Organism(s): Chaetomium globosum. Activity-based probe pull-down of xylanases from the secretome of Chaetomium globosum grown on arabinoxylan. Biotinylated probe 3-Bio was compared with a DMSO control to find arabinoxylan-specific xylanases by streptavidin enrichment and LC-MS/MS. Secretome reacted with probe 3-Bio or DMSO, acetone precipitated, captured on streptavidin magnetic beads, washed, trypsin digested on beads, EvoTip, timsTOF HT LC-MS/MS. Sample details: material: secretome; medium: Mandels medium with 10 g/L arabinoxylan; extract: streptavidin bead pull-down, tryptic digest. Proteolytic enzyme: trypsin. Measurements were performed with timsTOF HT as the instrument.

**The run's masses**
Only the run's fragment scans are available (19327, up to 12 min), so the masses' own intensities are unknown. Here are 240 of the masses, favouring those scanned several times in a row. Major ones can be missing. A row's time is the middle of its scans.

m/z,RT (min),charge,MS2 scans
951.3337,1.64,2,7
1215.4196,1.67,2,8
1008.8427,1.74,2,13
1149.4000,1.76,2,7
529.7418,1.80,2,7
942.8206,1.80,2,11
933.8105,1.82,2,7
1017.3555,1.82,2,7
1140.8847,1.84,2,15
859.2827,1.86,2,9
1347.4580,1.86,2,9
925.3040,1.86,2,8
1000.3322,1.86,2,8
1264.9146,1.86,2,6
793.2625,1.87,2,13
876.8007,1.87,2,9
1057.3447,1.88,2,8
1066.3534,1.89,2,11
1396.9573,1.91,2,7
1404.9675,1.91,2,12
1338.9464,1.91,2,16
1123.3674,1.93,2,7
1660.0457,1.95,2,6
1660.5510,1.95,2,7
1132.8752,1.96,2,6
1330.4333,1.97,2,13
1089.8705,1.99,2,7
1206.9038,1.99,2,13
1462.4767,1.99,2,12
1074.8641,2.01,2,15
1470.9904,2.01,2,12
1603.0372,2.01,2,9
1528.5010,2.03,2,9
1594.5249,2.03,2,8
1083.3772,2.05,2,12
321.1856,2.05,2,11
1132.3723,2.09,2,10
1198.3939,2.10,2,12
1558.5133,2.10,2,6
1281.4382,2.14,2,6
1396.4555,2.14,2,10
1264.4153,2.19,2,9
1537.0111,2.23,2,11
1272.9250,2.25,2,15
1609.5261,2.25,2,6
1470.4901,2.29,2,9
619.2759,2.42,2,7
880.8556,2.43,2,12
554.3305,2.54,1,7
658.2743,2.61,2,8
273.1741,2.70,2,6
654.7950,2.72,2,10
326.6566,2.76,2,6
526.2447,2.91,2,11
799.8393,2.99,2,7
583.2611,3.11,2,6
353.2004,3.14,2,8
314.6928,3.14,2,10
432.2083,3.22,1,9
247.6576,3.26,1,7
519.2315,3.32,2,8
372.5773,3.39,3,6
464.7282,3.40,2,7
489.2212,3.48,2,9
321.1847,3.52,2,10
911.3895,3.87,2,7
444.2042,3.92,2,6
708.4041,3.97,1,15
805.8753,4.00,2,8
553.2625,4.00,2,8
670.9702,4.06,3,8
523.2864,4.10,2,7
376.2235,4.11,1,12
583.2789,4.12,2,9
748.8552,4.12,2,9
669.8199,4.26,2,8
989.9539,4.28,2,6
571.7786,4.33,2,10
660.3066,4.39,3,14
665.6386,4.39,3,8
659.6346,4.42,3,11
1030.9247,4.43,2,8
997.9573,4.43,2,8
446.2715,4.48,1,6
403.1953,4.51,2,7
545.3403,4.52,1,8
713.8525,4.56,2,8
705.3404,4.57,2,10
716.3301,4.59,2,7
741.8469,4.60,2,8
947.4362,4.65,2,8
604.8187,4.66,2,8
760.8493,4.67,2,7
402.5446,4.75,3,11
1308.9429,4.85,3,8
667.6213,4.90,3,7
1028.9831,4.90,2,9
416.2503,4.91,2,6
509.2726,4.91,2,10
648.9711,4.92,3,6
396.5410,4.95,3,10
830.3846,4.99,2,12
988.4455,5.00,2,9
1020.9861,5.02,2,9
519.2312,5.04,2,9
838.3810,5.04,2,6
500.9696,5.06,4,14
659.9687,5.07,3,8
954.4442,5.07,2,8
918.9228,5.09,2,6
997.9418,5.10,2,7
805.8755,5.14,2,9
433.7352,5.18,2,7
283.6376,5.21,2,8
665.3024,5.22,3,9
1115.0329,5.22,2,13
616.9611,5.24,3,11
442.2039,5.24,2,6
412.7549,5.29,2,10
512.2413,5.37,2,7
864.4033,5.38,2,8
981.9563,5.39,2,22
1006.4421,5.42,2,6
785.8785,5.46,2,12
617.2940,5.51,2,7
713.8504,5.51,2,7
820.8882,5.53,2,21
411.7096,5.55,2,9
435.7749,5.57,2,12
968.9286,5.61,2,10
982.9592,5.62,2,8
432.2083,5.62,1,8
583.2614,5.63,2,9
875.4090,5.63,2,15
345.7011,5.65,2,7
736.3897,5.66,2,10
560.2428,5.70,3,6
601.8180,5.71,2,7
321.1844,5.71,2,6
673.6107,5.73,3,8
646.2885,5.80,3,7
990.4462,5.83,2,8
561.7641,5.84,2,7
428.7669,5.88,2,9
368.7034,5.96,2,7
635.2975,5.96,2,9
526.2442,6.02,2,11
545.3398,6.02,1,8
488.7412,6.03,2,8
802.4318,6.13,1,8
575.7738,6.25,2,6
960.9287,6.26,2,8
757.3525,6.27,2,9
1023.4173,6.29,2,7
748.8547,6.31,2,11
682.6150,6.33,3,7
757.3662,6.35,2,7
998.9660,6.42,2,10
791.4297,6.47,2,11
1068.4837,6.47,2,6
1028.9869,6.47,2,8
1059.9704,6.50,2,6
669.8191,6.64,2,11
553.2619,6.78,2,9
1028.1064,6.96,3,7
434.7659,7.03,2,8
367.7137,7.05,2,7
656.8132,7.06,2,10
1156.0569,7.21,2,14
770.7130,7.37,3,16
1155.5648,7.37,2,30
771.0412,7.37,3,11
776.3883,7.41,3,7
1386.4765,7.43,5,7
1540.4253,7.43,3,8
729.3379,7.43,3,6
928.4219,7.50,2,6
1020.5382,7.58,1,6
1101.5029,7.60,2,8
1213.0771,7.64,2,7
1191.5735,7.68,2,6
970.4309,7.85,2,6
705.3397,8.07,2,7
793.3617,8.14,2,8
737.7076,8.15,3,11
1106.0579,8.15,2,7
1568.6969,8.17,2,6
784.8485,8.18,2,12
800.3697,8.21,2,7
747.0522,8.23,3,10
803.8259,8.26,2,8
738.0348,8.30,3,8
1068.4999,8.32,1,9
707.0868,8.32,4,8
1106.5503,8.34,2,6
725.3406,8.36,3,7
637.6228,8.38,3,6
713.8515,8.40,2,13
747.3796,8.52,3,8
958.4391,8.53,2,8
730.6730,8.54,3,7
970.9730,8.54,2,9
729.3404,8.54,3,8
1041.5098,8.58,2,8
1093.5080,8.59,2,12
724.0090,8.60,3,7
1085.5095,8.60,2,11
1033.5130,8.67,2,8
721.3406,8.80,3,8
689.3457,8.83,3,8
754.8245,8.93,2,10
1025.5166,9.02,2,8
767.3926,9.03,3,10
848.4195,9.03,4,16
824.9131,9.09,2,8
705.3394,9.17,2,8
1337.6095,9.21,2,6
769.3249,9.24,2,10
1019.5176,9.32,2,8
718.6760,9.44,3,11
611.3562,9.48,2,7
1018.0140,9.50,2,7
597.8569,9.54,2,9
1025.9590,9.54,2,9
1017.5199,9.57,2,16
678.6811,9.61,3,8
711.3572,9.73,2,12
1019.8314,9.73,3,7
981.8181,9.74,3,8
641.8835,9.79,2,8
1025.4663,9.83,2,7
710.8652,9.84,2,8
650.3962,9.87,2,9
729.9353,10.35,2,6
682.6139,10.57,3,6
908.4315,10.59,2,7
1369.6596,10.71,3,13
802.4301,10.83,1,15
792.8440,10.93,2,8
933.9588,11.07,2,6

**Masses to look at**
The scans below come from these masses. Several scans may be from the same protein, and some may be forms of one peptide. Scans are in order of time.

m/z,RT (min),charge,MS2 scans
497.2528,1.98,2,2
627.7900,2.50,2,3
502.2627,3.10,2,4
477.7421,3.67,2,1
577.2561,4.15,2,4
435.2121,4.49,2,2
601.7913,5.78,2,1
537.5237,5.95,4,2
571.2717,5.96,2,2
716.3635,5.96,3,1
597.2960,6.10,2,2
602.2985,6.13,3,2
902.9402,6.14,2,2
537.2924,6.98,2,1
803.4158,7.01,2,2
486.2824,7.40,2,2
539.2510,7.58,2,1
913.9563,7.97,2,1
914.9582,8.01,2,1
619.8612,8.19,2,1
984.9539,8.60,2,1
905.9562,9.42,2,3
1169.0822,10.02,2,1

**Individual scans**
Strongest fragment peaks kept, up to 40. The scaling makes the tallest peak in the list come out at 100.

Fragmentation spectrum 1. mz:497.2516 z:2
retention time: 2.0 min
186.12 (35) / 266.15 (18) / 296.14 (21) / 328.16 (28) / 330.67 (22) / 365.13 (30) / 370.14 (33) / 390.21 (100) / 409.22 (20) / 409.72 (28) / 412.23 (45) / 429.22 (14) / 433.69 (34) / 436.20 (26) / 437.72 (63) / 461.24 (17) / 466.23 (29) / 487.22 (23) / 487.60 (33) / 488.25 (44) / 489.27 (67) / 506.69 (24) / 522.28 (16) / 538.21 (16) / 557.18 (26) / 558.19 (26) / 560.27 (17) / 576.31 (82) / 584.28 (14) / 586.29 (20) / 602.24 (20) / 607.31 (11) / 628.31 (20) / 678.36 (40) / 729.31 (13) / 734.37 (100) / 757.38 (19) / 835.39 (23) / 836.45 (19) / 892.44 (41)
Annotated peaks:
mz,ion
390.21,y3 +SQR
489.27,y4 +V
576.31,y5 +S
734.37,y7 +GT
892.44,y9 +GT
330.67,y6-NH3^2+
409.22,y8-H2O^2+
437.72,y9-H2O^2+
487.22,b6-H2O
586.29,b7-H2O
488.25,prec-H2O^2+
Proposed peptide: TGTGTSVSQR (confidence 0.99)

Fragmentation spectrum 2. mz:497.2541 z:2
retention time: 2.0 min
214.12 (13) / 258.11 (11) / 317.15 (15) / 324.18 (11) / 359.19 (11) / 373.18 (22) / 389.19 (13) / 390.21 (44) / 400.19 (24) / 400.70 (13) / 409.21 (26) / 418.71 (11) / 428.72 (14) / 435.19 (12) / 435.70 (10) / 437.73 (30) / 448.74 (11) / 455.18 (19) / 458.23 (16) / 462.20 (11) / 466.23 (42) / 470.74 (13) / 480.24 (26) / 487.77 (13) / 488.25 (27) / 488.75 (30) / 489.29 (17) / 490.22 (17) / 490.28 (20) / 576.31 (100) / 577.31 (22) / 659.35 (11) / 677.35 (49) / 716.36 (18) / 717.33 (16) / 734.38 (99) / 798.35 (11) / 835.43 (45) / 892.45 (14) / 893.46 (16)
Same precursor as scan 1 and at about the same time. Shared peaks include that scan's y3, y5, y7 and y9.
Annotated peaks:
mz,ion
390.21,y3 +SQR
489.29,y4 +V
576.31,y5 +S
677.35,y6 +T
734.38,y7 +G
835.43,y8 +T
892.45,y9 +G
317.15,b4
373.18,y3-NH3
659.35,y6-H2O
716.36,y7-H2O
359.19,y7-NH3^2+
409.21,y8-H2O^2+
437.73,y9-H2O^2+
400.19,b5-H2O
488.25,prec-H2O^2+
488.75,prec-NH3^2+
Proposed peptide: TGTGTSVSQR (confidence 0.99)

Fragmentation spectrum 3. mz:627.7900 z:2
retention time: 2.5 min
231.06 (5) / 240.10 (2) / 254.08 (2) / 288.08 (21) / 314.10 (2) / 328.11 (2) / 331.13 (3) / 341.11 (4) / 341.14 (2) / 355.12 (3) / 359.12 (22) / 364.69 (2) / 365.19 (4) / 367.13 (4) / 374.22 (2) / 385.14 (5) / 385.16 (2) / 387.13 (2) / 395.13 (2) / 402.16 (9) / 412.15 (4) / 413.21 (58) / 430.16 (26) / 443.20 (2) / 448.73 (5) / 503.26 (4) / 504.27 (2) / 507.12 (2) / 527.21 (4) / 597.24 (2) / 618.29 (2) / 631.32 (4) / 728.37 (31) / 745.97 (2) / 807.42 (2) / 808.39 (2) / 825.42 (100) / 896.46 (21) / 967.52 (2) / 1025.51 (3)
Annotated peaks:
mz,ion
374.22,y3 +QAR
503.26,y4 +E
631.32,y5 +Q
728.37,y6 +P
364.69,y6^2+
825.42,y7 +P
413.21,y7^2+
896.46,y8 +A
448.73,y8^2+
231.06,b2 +DD
288.08,b3 +G
359.12,b4 +A
430.16,b5 +A
527.21,b6 +P
808.39,y7-NH3
341.11,b4-H2O
412.15,b5-H2O
331.13,a4
402.16,a5
Proposed peptide: DDGAAPPQEQAR (confidence 0.99)

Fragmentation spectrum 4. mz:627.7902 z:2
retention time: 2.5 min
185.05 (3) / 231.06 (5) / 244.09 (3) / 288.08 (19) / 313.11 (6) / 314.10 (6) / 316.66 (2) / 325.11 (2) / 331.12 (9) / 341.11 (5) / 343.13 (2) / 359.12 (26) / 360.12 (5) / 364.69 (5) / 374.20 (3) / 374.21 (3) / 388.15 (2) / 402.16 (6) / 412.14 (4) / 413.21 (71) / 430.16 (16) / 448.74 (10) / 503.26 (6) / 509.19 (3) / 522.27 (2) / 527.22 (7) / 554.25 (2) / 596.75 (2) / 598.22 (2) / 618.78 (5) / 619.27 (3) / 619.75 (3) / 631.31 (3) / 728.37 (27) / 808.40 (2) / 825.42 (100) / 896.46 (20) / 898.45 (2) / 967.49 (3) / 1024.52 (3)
Same precursor as scan 3 and at about the same time. Recurring here: that scan's y4, y5, y6, y6^2+, y7, y7^2+, y8 and y8^2+.
Annotated peaks:
mz,ion
374.21,y3 +QAR
503.26,y4 +E
631.31,y5 +Q
728.37,y6 +P
364.69,y6^2+
825.42,y7 +P
413.21,y7^2+
896.46,y8 +A
448.74,y8^2+
967.49,y9 +A
1024.52,y10 +G
231.06,b2 +DD
288.08,b3 +G
359.12,b4 +A
430.16,b5 +A
527.22,b6 +P
808.40,y7-NH3
341.11,b4-H2O
412.14,b5-H2O
331.12,a4
402.16,a5
618.78,prec-H2O^2+
619.27,prec-NH3^2+
244.09,int DGA
Proposed peptide: DDGAAPPQEQAR (confidence 0.99)

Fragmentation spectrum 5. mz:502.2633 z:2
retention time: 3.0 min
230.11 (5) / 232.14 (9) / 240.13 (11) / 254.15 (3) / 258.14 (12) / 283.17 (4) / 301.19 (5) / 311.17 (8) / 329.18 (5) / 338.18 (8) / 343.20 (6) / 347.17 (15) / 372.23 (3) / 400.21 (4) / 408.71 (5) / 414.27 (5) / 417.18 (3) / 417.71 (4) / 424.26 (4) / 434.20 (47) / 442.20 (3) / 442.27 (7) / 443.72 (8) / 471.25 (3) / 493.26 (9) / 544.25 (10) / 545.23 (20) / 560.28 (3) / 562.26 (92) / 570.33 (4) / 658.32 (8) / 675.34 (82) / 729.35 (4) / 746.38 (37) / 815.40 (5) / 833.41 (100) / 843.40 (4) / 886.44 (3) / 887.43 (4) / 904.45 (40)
Annotated peaks:
mz,ion
232.14,y2 +GR
347.17,y3 +D
434.20,y4 +S
562.26,y5 +Q
675.34,y6 +L
338.18,y6^2+
746.38,y7 +A
833.41,y8 +S
904.45,y9 +A
258.14,b3 +VAS
329.18,b4 +A
442.27,b5 +L
570.33,b6 +Q
417.18,y4-NH3
544.25,y5-H2O
545.23,y5-NH3
658.32,y6-NH3
729.35,y7-NH3
815.40,y8-H2O
886.44,y9-H2O
887.43,y9-NH3
443.72,y9-H2O^2+
240.13,b3-H2O
311.17,b4-H2O
424.26,b5-H2O
301.19,a4
414.27,a5
493.26,prec-H2O^2+
230.11,int ASA
Proposed peptide: VASALQSDGR (confidence 0.99)

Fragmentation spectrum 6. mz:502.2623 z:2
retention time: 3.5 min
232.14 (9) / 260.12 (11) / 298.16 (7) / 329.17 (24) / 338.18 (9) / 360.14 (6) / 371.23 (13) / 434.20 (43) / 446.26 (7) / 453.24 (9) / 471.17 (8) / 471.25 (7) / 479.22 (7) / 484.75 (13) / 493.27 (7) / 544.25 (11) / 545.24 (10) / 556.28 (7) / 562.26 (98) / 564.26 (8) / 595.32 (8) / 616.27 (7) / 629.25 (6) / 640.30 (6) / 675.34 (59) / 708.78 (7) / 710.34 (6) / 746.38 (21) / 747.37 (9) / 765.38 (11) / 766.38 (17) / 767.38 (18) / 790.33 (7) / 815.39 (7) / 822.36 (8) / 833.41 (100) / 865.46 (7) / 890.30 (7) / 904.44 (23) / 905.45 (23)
Same precursor as scan 5 and at about the same time. The peaks in common include scan 5's y2, y4, y5, y6, y6^2+, y7, y8 and y9.
Annotated peaks:
mz,ion
232.14,y2 +GR
434.20,y4 +SD
562.26,y5 +Q
675.34,y6 +L
338.18,y6^2+
746.38,y7 +A
833.41,y8 +S
904.44,y9 +A
544.25,y5-H2O
329.17,y6-H2O^2+
815.39,y8-H2O
905.45,y9 13C
Proposed peptide: VASALQSDGR (confidence 0.99)

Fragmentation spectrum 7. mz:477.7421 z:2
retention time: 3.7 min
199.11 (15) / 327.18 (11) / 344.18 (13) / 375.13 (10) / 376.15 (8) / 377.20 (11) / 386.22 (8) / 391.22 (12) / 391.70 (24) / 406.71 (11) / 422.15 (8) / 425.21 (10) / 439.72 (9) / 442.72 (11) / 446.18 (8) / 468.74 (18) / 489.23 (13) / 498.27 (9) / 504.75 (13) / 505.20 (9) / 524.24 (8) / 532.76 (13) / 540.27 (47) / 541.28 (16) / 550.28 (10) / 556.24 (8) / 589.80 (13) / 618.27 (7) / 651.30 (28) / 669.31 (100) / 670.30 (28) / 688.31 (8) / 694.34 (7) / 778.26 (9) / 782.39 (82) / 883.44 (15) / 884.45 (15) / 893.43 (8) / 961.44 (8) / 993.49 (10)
Annotated peaks:
mz,ion
377.20,y3 +TEK
540.27,y4 +Y
669.31,y5 +E
782.39,y6 +L
391.70,y6^2+
883.44,y7 +T
651.30,y5-H2O
468.74,prec-H2O^2+
344.18,int TLE
Proposed peptide: ATLEYTEK (confidence 0.99)

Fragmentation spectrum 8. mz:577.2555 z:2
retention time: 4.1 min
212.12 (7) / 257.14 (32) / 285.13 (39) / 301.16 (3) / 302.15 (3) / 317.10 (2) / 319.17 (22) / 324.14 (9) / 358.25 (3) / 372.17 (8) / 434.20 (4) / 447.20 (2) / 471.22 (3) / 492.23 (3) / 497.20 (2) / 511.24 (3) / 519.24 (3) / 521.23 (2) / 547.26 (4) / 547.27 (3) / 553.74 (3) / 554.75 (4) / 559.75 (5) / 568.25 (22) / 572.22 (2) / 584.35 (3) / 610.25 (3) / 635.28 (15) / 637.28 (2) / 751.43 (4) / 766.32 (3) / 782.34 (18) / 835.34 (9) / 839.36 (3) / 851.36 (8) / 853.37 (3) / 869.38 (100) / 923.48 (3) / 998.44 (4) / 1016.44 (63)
Annotated peaks:
mz,ion
319.17,y3 +GSR
434.20,y4 +D
521.23,y5 +S
635.28,y6 +N
782.34,y7 +F
869.38,y8 +S
1016.44,y9 +F
285.13,b2 +HF
372.17,b3 +S
519.24,b4 +F
835.34,b7 +NSD
301.16,y3-H2O
302.15,y3-NH3
851.36,y8-H2O
998.44,y9-H2O
257.14,a2
568.25,prec-H2O^2+
Proposed peptide: HFSFNSDGSR (confidence 0.99)

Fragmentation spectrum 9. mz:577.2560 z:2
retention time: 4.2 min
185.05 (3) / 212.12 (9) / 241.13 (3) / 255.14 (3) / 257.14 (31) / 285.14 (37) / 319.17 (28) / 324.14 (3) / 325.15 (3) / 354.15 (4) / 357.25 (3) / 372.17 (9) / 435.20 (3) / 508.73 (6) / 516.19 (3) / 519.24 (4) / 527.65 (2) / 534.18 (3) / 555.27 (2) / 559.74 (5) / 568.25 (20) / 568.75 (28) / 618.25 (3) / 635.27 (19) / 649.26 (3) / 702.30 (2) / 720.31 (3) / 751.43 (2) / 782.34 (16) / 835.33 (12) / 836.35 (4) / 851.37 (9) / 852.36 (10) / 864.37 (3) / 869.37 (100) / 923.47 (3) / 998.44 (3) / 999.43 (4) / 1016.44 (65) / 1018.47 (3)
Same precursor as scan 8 and at about the same time. The peaks in common include scan 8's b3, b4, b7, y3, y6, y7, y8 and y9.
Annotated peaks:
mz,ion
319.17,y3 +GSR
635.27,y6 +NSD
782.34,y7 +F
869.37,y8 +S
1016.44,y9 +F
508.73,y9^2+
285.14,b2 +HF
372.17,b3 +S
519.24,b4 +F
720.31,b6 +NS
835.33,b7 +D
618.25,y6-NH3
851.37,y8-H2O
998.44,y9-H2O
354.15,b3-H2O
702.30,b6-H2O
257.14,a2
568.25,prec-H2O^2+
568.75,prec-NH3^2+
Proposed peptide: HFSFNSDGSR (confidence 0.99)

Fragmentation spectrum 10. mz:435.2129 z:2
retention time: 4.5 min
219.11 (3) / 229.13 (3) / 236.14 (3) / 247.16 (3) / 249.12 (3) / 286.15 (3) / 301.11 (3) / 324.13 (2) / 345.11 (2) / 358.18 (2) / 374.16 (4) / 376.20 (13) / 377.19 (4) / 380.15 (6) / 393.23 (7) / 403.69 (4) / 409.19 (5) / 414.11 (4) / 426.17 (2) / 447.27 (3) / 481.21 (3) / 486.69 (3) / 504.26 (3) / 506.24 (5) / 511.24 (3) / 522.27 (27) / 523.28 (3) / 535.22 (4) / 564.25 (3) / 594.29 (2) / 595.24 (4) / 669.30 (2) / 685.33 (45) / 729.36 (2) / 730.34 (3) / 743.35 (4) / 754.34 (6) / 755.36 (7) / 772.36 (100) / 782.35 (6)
Annotated peaks:
mz,ion
393.23,y3 +FAR
522.27,y4 +E
685.33,y5 +Y
772.36,y6 +S
229.13,y2-NH3
376.20,y3-NH3
504.26,y4-H2O
754.34,y6-H2O
219.11,int FA
380.15,int SYE
Proposed peptide: PSYEFAR (confidence 0.99)

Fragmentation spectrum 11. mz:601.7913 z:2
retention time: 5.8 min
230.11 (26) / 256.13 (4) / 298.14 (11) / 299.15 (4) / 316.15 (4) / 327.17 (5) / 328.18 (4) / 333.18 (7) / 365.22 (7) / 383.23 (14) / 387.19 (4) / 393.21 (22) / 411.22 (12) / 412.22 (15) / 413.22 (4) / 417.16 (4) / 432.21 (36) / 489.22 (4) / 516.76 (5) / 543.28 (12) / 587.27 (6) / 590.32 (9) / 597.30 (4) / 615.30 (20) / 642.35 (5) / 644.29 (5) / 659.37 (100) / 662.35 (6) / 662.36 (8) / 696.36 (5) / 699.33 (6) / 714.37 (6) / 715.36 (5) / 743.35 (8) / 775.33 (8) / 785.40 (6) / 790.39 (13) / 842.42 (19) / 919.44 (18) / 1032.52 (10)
Annotated peaks:
mz,ion
230.11,y2 +PN
489.22,y5 +AGM
615.30,b6
714.37,b7 +V
785.40,b8 +A
842.42,b9 +G
597.30,b6-H2O
696.36,b7-H2O
Proposed peptide: VVAETDVAGMPN (confidence 0.85)

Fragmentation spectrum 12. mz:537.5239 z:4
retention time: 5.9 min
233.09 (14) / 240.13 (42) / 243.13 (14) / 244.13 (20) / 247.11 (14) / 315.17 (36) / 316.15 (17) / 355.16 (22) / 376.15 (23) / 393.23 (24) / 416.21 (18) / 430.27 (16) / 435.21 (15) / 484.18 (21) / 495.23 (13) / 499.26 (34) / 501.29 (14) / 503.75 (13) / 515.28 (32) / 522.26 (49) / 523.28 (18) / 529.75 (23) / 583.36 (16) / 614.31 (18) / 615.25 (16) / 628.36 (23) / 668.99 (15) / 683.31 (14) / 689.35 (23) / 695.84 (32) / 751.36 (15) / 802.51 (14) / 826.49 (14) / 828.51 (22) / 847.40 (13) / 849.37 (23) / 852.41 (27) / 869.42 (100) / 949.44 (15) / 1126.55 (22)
Annotated peaks:
mz,ion
393.23,y3 +FAR
522.26,y4 +E
869.42,y7 +PSY
435.21,y7^2+
499.26,y8^2+ +K
1126.55,y9 +E
614.31,y10^2+ +T
695.84,y11^2+ +Y
515.28,b5
628.36,b6 +L
751.36,y12-H2O^2+
315.17,int DKA
416.21,int DKAT
Proposed peptide: VDKATLEYTEKPSYEFAR (confidence 0.99)

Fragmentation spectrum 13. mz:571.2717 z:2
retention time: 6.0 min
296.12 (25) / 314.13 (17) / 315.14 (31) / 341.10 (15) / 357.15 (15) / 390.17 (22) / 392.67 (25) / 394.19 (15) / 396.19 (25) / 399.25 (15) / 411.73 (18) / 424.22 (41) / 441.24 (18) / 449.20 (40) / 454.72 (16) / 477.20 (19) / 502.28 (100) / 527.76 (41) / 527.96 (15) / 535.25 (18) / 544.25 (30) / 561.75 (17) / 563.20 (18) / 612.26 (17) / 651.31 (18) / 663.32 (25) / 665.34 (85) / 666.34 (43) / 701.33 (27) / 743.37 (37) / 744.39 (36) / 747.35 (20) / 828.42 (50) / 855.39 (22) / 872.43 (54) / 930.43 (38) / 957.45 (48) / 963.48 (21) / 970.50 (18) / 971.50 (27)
Annotated peaks:
mz,ion
502.28,y4
665.34,y5 +Y
828.42,y6 +Y
957.45,y7 +E
527.76,y8^2+ +P
314.13,b3 +SPE
477.20,b4 +Y
449.20,a4
Proposed peptide: SPEYYPVMR (confidence 0.99)

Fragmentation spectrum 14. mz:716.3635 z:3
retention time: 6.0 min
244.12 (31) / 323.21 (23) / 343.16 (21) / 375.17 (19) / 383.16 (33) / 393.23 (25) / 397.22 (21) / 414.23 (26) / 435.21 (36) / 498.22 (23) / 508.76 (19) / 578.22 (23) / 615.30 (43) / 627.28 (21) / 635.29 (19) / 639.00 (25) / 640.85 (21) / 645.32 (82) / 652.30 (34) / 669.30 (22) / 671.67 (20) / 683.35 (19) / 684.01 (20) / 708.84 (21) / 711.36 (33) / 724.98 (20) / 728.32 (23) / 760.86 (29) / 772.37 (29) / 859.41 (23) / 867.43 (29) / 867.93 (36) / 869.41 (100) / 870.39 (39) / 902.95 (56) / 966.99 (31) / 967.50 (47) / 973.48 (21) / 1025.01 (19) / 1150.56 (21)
The same neutral mass as scan 12, at another charge and at about the same time. Shared peaks include scan 12's y3, y7 and y7^2+.
Annotated peaks:
mz,ion
393.23,y3 +FAR
343.16,y5^2+ +YE
772.37,y6 +S
869.41,y7 +P
435.21,y7^2+
867.43,y14^2+
902.95,y15^2+ +A
966.99,y16^2+ +K
414.23,b4
1150.56,b10
867.93,y14^2+ 13C
Proposed peptide: VDKATLEYTEKPSYEFAR (confidence 0.90)

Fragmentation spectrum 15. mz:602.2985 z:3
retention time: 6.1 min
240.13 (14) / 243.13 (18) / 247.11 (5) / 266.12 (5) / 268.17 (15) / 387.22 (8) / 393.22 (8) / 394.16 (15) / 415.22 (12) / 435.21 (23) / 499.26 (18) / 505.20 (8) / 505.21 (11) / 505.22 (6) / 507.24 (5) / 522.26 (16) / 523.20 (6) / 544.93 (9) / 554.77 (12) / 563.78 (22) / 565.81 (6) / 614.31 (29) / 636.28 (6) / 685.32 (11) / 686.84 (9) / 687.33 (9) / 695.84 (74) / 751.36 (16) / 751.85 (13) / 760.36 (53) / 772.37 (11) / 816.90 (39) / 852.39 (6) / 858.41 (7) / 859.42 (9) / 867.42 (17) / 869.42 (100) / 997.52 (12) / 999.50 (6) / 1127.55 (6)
Against scan 12, this peptide measures about 342.19 Da lighter. Recurring here: that scan's y3, y4, y7, y7^2+, y8^2+, y10^2+ and y11^2+.
Annotated peaks:
mz,ion
393.22,y3 +FAR
522.26,y4 +E
685.32,y5 +Y
772.37,y6 +S
869.42,y7 +P
435.21,y7^2+
997.52,y8 +K
499.26,y8^2+
563.78,y9^2+ +E
614.31,y10^2+ +T
695.84,y11^2+ +Y
760.36,y12^2+ +E
507.24,y12^3+
816.90,y13^2+ +L
544.93,y13^3+
867.42,y14^2+ +T
415.22,b4
852.39,y7-NH3
554.77,y9-H2O^2+
686.84,y11-H2O^2+
687.33,y11-NH3^2+
751.36,y12-H2O^2+
751.85,y12-NH3^2+
858.41,y14-H2O^2+
268.17,b3-H2O
243.13,int LE
394.16,int EYT
Proposed peptide: ATLEYTEKPSYEFAR (confidence 0.99)

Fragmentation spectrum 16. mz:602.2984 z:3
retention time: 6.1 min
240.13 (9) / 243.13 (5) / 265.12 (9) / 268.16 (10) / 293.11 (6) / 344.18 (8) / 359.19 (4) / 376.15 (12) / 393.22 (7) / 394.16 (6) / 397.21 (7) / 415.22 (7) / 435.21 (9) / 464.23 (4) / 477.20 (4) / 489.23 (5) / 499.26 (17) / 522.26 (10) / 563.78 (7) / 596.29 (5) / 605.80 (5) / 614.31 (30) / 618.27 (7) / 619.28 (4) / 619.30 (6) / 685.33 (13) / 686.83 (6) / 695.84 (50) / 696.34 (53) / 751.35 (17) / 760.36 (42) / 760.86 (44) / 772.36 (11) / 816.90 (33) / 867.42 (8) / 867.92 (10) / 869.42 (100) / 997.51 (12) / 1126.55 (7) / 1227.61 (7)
The same precursor as scan 15 and at about the same time. Recurring here: that scan's y8, y8^2+, y9^2+, y10^2+, y11^2+, y12^2+, y13^2+ and y14^2+.
Annotated peaks:
mz,ion
393.22,y3 +FAR
685.33,y5 +YE
772.36,y6 +S
869.42,y7 +P
435.21,y7^2+
997.51,y8 +K
499.26,y8^2+
1126.55,y9 +E
563.78,y9^2+
1227.61,y10 +T
614.31,y10^2+
695.84,y11^2+ +Y
760.36,y12^2+ +E
816.90,y13^2+ +L
867.42,y14^2+ +T
415.22,b4
686.83,y11-H2O^2+
751.35,y12-H2O^2+
268.16,b3-H2O
397.21,b4-H2O
596.29,prec-H2O^3+
243.13,int LE
265.12,int YT
293.11,int EY
344.18,int TLE
359.19,int TEK
376.15,int EYT-H2O
394.16,int EYT
477.20,int PSYE
522.26,int YTEK
696.34,y11^2+ 13C
760.86,y12^2+ 13C
867.92,y14^2+ 13C
Proposed peptide: ATLEYTEKPSYEFAR (confidence 0.99)

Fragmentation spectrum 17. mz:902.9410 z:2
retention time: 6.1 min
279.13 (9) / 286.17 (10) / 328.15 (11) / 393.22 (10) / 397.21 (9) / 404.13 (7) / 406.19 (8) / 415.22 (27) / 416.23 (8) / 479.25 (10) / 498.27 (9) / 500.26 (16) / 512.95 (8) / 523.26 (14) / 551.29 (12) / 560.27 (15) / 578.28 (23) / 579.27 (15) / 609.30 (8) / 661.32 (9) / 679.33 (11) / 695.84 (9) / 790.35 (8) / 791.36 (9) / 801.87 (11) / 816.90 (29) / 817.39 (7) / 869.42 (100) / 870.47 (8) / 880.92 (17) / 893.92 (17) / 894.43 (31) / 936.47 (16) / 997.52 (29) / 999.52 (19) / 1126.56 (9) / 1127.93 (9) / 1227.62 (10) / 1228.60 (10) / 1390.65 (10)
The same neutral mass as scan 16, at another charge and at about the same time. The peaks in common include that scan's b4, y3, y7, y8, y9, y10, y11^2+ and y13^2+.
Annotated peaks:
mz,ion
393.22,y3 +FAR
869.42,y7
997.52,y8 +K
1126.56,y9 +E
1227.62,y10 +T
1390.65,y11 +Y
695.84,y11^2+
816.90,y13^2+ +LE
286.17,b3 +ATL
415.22,b4 +E
578.28,b5 +Y
679.33,b6 +T
936.47,b8 +EK
397.21,b4-H2O
560.27,b5-H2O
661.32,b6-H2O
790.35,b7-H2O
893.92,prec-H2O^2+
894.43,prec-NH3^2+
Proposed peptide: ATLEYTEKPSYEFAR (confidence 0.99)

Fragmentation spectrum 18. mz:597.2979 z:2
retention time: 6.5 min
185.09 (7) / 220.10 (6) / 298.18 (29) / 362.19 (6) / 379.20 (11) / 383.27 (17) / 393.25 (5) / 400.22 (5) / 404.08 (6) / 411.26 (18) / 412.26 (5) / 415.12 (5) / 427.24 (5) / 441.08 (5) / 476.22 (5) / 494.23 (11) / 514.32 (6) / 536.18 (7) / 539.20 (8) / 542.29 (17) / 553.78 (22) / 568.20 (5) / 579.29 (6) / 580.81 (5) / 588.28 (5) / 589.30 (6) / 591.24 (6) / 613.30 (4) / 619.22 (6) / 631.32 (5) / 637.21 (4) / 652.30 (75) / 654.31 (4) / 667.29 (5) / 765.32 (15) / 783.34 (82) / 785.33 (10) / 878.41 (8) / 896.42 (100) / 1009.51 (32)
Annotated peaks:
mz,ion
379.20,y3 +MTK
494.23,y4 +D
652.30,y6 +GT
783.34,y7 +M
896.42,y8 +I
1009.51,y9 +I
553.78,y10^2+ +P
185.09,b2 +SP
298.18,b3 +I
411.26,b4 +I
542.29,b5 +M
476.22,y4-H2O
765.32,y7-H2O
878.41,y8-H2O
393.25,b4-H2O
383.27,a4
Proposed peptide: SPIIMGTDMTK (confidence 0.99)

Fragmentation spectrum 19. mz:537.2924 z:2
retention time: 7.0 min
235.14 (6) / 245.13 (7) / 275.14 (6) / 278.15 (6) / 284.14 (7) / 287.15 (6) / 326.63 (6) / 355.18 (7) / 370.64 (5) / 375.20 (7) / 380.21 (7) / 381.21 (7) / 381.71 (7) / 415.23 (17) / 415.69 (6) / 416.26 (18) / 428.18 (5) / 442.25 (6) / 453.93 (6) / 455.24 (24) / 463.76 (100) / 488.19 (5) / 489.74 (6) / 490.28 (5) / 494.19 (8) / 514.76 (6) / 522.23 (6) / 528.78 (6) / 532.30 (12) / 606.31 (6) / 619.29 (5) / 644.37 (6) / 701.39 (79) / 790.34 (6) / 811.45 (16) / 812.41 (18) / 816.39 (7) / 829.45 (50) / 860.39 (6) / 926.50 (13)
Annotated peaks:
mz,ion
416.26,y4
644.37,y6 +ID
701.39,y7 +G
829.45,y8 +Q
415.23,y8^2+
926.50,y9 +P
463.76,y9^2+
245.13,b2 +FP
811.45,y8-H2O
812.41,y8-NH3
455.24,y9-NH3^2+
355.18,b3-H2O
528.78,prec-NH3^2+
Proposed peptide: FPQGIDGLAR (confidence 0.99)

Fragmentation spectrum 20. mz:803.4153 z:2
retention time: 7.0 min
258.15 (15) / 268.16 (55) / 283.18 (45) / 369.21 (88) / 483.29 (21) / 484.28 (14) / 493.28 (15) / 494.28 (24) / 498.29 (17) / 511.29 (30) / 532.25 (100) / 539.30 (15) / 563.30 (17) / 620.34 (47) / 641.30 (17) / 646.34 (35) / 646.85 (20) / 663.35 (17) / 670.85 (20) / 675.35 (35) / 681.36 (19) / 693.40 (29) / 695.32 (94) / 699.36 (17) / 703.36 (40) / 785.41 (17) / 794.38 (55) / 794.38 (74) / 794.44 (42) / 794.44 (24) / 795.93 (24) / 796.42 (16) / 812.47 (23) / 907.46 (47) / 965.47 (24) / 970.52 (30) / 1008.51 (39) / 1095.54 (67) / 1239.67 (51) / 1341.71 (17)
Annotated peaks:
mz,ion
532.25,y5
695.32,y6 +Y
794.38,y7 +V
907.46,y8 +I
1008.51,y9 +T
1095.54,y10 +S
646.34,y12^2+ +PV
703.36,y14^2+ +GG
258.15,b3 +TVG
511.29,b6 +GPV
699.36,b8 +ST
812.47,b9 +I
493.28,b6-H2O
681.36,b8-H2O
794.44,b9-H2O
483.29,a6
Proposed peptide: TVGGPVSTIVYGNEGR (confidence 0.99)

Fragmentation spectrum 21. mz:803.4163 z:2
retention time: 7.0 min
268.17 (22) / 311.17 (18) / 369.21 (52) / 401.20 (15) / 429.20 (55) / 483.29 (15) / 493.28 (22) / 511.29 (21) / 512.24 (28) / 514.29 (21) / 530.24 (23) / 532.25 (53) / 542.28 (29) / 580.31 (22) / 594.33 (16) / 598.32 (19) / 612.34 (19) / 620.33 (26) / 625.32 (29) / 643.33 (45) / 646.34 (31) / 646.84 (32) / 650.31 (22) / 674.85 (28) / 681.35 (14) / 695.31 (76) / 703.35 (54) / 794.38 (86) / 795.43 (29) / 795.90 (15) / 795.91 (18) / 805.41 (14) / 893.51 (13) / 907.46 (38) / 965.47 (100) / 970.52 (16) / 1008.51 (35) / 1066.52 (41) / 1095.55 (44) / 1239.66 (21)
Same precursor as scan 20 and at about the same time. Recurring here: that scan's y5, y6, y7, y8, y9, y10, y12^2+ and y14^2+.
Annotated peaks:
mz,ion
532.25,y5
695.31,y6 +Y
794.38,y7 +V
907.46,y8 +I
1008.51,y9 +T
1095.55,y10 +S
646.34,y12^2+ +PV
674.85,y13^2+ +G
703.35,y14^2+ +G
511.29,b6
598.32,b7 +S
493.28,b6-H2O
580.31,b7-H2O
681.35,b8-H2O
893.51,b10-H2O
483.29,a6
311.17,int VGGP
646.84,y12^2+ 13C
Proposed peptide: TVGGPVSTIVYGNEGR (confidence 0.99)

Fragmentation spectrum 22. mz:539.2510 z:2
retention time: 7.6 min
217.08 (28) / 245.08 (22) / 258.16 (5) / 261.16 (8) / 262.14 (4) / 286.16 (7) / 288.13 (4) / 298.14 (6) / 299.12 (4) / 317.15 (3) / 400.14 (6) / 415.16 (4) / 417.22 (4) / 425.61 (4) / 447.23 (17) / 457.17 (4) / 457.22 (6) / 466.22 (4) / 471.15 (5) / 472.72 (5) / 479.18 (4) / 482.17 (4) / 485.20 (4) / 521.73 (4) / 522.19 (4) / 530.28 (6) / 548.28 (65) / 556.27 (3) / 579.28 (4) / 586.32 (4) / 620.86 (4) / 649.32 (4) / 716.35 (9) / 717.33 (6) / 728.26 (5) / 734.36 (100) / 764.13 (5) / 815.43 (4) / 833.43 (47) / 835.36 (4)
Annotated peaks:
mz,ion
261.16,y3 +GGK
447.23,y4 +W
548.28,y5 +T
734.36,y6 +W
833.43,y7 +V
417.22,y7^2+
245.08,b2 +DE
530.28,y5-H2O
716.35,y6-H2O
717.33,y6-NH3
815.43,y7-H2O
217.08,a2
286.16,int VW
288.13,int WT
Proposed peptide: DEVWTWGGK (confidence 0.99)

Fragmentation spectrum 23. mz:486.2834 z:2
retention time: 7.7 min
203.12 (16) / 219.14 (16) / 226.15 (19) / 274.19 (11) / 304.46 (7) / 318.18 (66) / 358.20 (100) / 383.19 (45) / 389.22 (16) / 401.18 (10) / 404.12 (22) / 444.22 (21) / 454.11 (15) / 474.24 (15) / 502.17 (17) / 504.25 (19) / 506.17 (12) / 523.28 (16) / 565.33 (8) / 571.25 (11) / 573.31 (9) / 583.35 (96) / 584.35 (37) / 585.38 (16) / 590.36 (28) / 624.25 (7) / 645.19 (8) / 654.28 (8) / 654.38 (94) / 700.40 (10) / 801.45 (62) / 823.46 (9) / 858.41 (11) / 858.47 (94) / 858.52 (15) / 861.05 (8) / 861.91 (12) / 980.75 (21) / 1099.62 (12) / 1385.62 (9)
Annotated peaks:
mz,ion
358.20,y3 +PEL
583.35,y5 +PK
654.38,y6 +A
801.45,y7 +F
858.47,y8 +G
318.18,b3 +LGF
389.22,b4 +A
Proposed peptide: LGFAPKPEL (confidence 0.99)

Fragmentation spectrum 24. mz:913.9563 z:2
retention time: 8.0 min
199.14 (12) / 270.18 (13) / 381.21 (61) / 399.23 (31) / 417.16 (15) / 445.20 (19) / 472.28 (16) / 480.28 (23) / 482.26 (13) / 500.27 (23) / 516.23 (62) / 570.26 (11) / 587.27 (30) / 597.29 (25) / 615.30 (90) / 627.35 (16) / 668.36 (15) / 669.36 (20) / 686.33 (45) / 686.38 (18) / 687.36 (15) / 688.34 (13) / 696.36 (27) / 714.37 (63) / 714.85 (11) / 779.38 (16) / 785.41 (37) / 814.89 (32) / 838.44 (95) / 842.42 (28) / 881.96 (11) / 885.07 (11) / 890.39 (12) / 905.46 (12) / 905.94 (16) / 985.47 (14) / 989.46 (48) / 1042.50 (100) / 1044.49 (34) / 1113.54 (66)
Compared with scan 11, this peptide measures about 624.33 Da heavier. Recurring here: scan 11's b6, b7, b8 and b9. Moved by the same mass: scan 11's y5 to 1113.54 (y10 here).
Annotated peaks:
mz,ion
381.21,y3 +SFK
480.28,y4 +V
627.35,y5 +F
838.44,y7 +PN
985.47,y8 +M(+15.99)
1042.50,y9 +G
1113.54,y10 +A
714.85,y13^2+ +TDV
779.38,y14^2+ +E
814.89,y15^2+ +A
199.14,b2 +VV
270.18,b3 +A
399.23,b4 +E
500.27,b5 +T
615.30,b6 +D
714.37,b7 +V
785.41,b8 +A
842.42,b9 +G
989.46,b10 +M(+15.99)
482.26,b5-H2O
597.29,b6-H2O
696.36,b7-H2O
472.28,a5
417.16,int AETD
Proposed peptide: VVAETDVAGM(+15.99)PNFVSFK (confidence 0.99)

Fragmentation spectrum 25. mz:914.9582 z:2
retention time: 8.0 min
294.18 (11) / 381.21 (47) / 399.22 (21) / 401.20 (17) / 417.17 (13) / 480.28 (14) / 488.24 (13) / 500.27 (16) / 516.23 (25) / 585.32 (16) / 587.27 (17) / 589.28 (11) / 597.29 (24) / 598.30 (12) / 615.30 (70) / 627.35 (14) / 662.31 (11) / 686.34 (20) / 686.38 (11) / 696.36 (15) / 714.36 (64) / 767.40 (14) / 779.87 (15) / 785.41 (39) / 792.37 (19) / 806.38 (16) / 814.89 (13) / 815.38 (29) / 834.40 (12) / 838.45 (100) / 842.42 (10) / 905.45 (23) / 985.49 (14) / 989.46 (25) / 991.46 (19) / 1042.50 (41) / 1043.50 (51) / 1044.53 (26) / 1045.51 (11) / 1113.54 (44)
Annotated peaks:
mz,ion
294.18,y2 +FK
381.21,y3 +S
480.28,y4 +V
627.35,y5 +F
838.45,y7 +PN
985.49,y8 +M(+15.99)
1042.50,y9 +G
1113.54,y10 +A
814.89,y15^2+
399.22,b4
500.27,b5 +T
615.30,b6 +D
714.36,b7 +V
785.41,b8 +A
842.42,b9 +G
989.46,b10 +M(+15.99)
598.30,y11-NH3^2+
806.38,y15-NH3^2+
597.29,b6-H2O
696.36,b7-H2O
767.40,b8-H2O
905.45,prec-NH3^2+
401.20,int VAET
1043.50,y9 13C
Proposed peptide: VVAETDVAGM(+15.99)PNFVSFK with an M+2 precursor (confidence 0.99)

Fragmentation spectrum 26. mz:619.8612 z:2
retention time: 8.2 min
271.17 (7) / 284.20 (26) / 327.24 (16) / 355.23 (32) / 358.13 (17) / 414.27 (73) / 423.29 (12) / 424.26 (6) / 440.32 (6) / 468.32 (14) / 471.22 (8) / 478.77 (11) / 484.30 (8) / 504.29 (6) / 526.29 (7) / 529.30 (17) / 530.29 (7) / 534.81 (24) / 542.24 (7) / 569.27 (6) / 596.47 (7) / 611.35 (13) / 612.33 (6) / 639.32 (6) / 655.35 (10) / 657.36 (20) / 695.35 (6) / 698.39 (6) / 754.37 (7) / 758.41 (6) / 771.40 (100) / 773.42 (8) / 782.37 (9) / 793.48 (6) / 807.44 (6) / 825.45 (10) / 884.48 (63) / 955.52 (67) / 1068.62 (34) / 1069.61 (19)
Annotated peaks:
mz,ion
414.27,y4
529.30,y5 +D
657.36,y6 +Q
771.40,y7 +N
884.48,y8 +I
955.52,y9 +A
534.81,y10^2+ +L
284.20,b3 +GIL
355.23,b4 +A
468.32,b5 +I
825.45,b8 +NQD
754.37,y7-NH3
526.29,y10-NH3^2+
807.44,b8-H2O
327.24,a4
440.32,a5
611.35,prec-NH3^2+
358.13,int NQD
471.22,int INQD
Proposed peptide: GILAINQDPLGK (confidence 0.99)

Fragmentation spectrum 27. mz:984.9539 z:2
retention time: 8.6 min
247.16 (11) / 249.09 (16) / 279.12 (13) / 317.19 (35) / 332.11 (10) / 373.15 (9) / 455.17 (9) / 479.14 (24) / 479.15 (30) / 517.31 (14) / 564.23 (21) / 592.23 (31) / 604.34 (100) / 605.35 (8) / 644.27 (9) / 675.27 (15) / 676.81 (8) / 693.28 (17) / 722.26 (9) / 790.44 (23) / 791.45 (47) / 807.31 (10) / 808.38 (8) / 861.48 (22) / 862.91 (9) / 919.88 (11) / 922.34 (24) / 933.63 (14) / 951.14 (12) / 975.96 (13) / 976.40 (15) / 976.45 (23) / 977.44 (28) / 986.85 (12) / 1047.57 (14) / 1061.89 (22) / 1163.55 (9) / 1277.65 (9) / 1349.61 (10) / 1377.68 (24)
Annotated peaks:
mz,ion
317.19,y3 +AAR
517.31,y5 +SI
604.34,y6 +S
790.44,y8 +SV
861.48,y9 +A
1047.57,y10 +W
1377.68,y13 +TND
479.15,b4
592.23,b5 +I
693.28,b6 +T
807.31,b7 +N
922.34,b8 +D
675.27,b6-H2O
564.23,a5
975.96,prec-H2O^2+
976.45,prec-NH3^2+
332.11,int SED
Proposed peptide: M(+15.99)SEDITNDWASVSSIAAR (confidence 0.99)

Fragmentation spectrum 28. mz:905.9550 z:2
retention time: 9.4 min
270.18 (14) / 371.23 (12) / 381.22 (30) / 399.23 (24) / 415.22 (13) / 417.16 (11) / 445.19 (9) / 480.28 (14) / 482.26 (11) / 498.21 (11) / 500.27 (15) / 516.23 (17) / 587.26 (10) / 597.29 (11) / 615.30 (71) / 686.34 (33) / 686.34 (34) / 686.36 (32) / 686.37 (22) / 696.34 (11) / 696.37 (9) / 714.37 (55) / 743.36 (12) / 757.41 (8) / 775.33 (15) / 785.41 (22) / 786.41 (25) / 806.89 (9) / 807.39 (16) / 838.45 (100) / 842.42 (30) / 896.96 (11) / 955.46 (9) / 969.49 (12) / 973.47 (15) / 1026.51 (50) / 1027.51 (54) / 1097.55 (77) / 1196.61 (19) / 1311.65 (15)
Compared with scan 24, this peptide measures about 16.00 Da lighter. The peaks in common include scan 24's b5, b6, b7, b8, b9, y3, y4 and y7. Moved by the same mass, divided by the ion's charge: scan 24's b10 to 973.47, y8 to 969.49, y9 to 1026.51, y10 to 1097.55, y15^2+ to 806.89.
Annotated peaks:
mz,ion
381.22,y3 +SFK
480.28,y4 +V
838.45,y7 +PNF
969.49,y8 +M
1026.51,y9 +G
1097.55,y10 +A
1196.61,y11 +V
1311.65,y12 +D
806.89,y15^2+ +AET
270.18,b3 +VVA
399.23,b4 +E
500.27,b5 +T
615.30,b6 +D
714.37,b7 +V
785.41,b8 +A
842.42,b9 +G
973.47,b10 +M
482.26,b5-H2O
597.29,b6-H2O
955.46,b10-H2O
371.23,a4
686.37,a7
896.96,prec-H2O^2+
417.16,int AETD
445.19,int ETDV
807.39,y15^2+ 13C
1027.51,y9 13C
Proposed peptide: VVAETDVAGMPNFVSFK (confidence 0.99)

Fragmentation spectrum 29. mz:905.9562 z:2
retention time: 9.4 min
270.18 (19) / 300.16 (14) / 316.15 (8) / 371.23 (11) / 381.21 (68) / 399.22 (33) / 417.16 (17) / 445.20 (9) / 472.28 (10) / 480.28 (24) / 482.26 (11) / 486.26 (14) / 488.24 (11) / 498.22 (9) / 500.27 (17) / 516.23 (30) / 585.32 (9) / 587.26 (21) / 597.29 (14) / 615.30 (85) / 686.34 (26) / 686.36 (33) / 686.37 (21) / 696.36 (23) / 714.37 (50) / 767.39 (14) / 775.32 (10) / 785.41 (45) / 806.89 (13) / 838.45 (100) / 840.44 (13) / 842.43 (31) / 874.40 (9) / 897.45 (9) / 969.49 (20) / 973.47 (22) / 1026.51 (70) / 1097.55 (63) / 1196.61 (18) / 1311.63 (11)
The same precursor as scan 28 and at about the same time. The peaks in common include scan 28's y4, y7, y8, y9, y10, y11, y12 and y15^2+.
Annotated peaks:
mz,ion
381.21,y3 +SFK
480.28,y4 +V
838.45,y7 +PNF
969.49,y8 +M
1026.51,y9 +G
1097.55,y10 +A
1196.61,y11 +V
1311.63,y12 +D
806.89,y15^2+ +AET
270.18,b3 +VVA
399.22,b4 +E
500.27,b5 +T
615.30,b6 +D
714.37,b7 +V
785.41,b8 +A
842.43,b9 +G
973.47,b10 +M
482.26,b5-H2O
597.29,b6-H2O
696.36,b7-H2O
767.39,b8-H2O
371.23,a4
472.28,a5
686.37,a7
897.45,prec-NH3^2+
300.16,int VAE
316.15,int TDV
417.16,int AETD
Proposed peptide: VVAETDVAGMPNFVSFK (confidence 0.99)

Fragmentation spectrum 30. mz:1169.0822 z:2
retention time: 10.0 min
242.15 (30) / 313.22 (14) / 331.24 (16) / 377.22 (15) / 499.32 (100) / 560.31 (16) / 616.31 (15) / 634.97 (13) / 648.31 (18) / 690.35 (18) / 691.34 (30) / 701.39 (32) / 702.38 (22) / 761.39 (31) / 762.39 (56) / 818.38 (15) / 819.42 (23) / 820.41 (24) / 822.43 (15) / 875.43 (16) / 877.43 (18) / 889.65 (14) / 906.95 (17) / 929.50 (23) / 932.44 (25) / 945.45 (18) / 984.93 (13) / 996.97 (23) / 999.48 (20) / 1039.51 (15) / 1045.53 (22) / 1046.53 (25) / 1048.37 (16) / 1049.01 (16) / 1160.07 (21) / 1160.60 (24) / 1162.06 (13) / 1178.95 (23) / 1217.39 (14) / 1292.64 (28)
Annotated peaks:
mz,ion
331.24,y3 +AIK
499.32,y5 +PA
701.39,y7 +SD
929.50,y9 +DI
1292.64,y12 +DTF
242.15,b3 +GLA
690.35,b7
761.39,b8 +A
875.43,b10 +GG
932.44,b11 +G
1045.53,b12 +I
313.22,y3-H2O
1160.60,y11-NH3
1039.51,y21-H2O^2+
Proposed peptide: GLAVADYAGGGIDTFDISDPAAIK (confidence 0.90)

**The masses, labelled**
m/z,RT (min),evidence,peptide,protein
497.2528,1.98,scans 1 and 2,TGTGTSVSQR,Alpha-galactosidase (Q2H6Q5)
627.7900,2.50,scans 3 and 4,DDGAAPPQEQAR,6-phosphogluconolactonase (Q2H0R7)
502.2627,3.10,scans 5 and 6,VASALQSDGR,6-phosphogluconolactonase (Q2H0R7)
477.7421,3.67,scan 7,ATLEYTEK,6-phosphogluconolactonase (Q2H0R7)
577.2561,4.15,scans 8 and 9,HFSFNSDGSR,6-phosphogluconolactonase (Q2H0R7)
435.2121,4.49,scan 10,PSYEFAR,6-phosphogluconolactonase (Q2H0R7)
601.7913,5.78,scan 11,VVAETDVAGMPN,6-phosphogluconolactonase (Q2H0R7)
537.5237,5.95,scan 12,VDKATLEYTEKPSYEFAR,6-phosphogluconolactonase (Q2H0R7)
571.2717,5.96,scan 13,SPEYYPVMR,Alpha-galactosidase (Q2H6Q5)
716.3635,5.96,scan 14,VDKATLEYTEKPSYEFAR,6-phosphogluconolactonase (Q2H0R7)
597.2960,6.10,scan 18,SPIIMGTDMTK,Alpha-galactosidase (Q2H6Q5)
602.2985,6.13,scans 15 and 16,ATLEYTEKPSYEFAR,6-phosphogluconolactonase (Q2H0R7)
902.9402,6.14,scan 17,ATLEYTEKPSYEFAR,6-phosphogluconolactonase (Q2H0R7)
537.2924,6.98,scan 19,FPQGIDGLAR,Alpha-galactosidase (Q2H6Q5)
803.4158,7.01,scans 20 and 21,TVGGPVSTIVYGNEGR,6-phosphogluconolactonase (Q2H0R7)
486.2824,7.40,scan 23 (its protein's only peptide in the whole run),LGFAPKPEL,Peptidase A1 domain-containing protein (Q2HFJ8) (rests on one peptide)
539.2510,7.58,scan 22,DEVWTWGGK,Alpha-galactosidase (Q2H6Q5)
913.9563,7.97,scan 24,VVAETDVAGM(+15.99)PNFVSFK,6-phosphogluconolactonase (Q2H0R7)
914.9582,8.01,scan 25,VVAETDVAGM(+15.99)PNFVSFK with an M+2 precursor,6-phosphogluconolactonase (Q2H0R7)
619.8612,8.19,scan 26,GILAINQDPLGK,Alpha-galactosidase (Q2H6Q5)
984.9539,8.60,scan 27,M(+15.99)SEDITNDWASVSSIAAR,Alpha-galactosidase (Q2H6Q5)
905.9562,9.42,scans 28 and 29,VVAETDVAGMPNFVSFK,6-phosphogluconolactonase (Q2H0R7)
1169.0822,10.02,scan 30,GLAVADYAGGGIDTFDISDPAAIK,6-phosphogluconolactonase (Q2H0R7)

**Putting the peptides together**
- Scans 1, 2, 13, 18, 19, 22, 26 and 27: 7 peptides of Alpha-galactosidase (CHGG_05660, Q2H6Q5). These scans cover residues 97-106, 169-177, 197-205, 212-229, 272-282, 297-308 and 376-385 of its 400 residues.
- Scans 3, 4, 5, 6, 7, 8, 9, 10, 11, 12, 14, 15, 16, 17, 20, 21, 24, 25, 28, 29 and 30: 11 peptides of 6-phosphogluconolactonase (CHGG_04629, Q2H0R7). These scans cover residues 113-152, 163-174, 202-219, 346-365 and 381-397 of its 398 residues.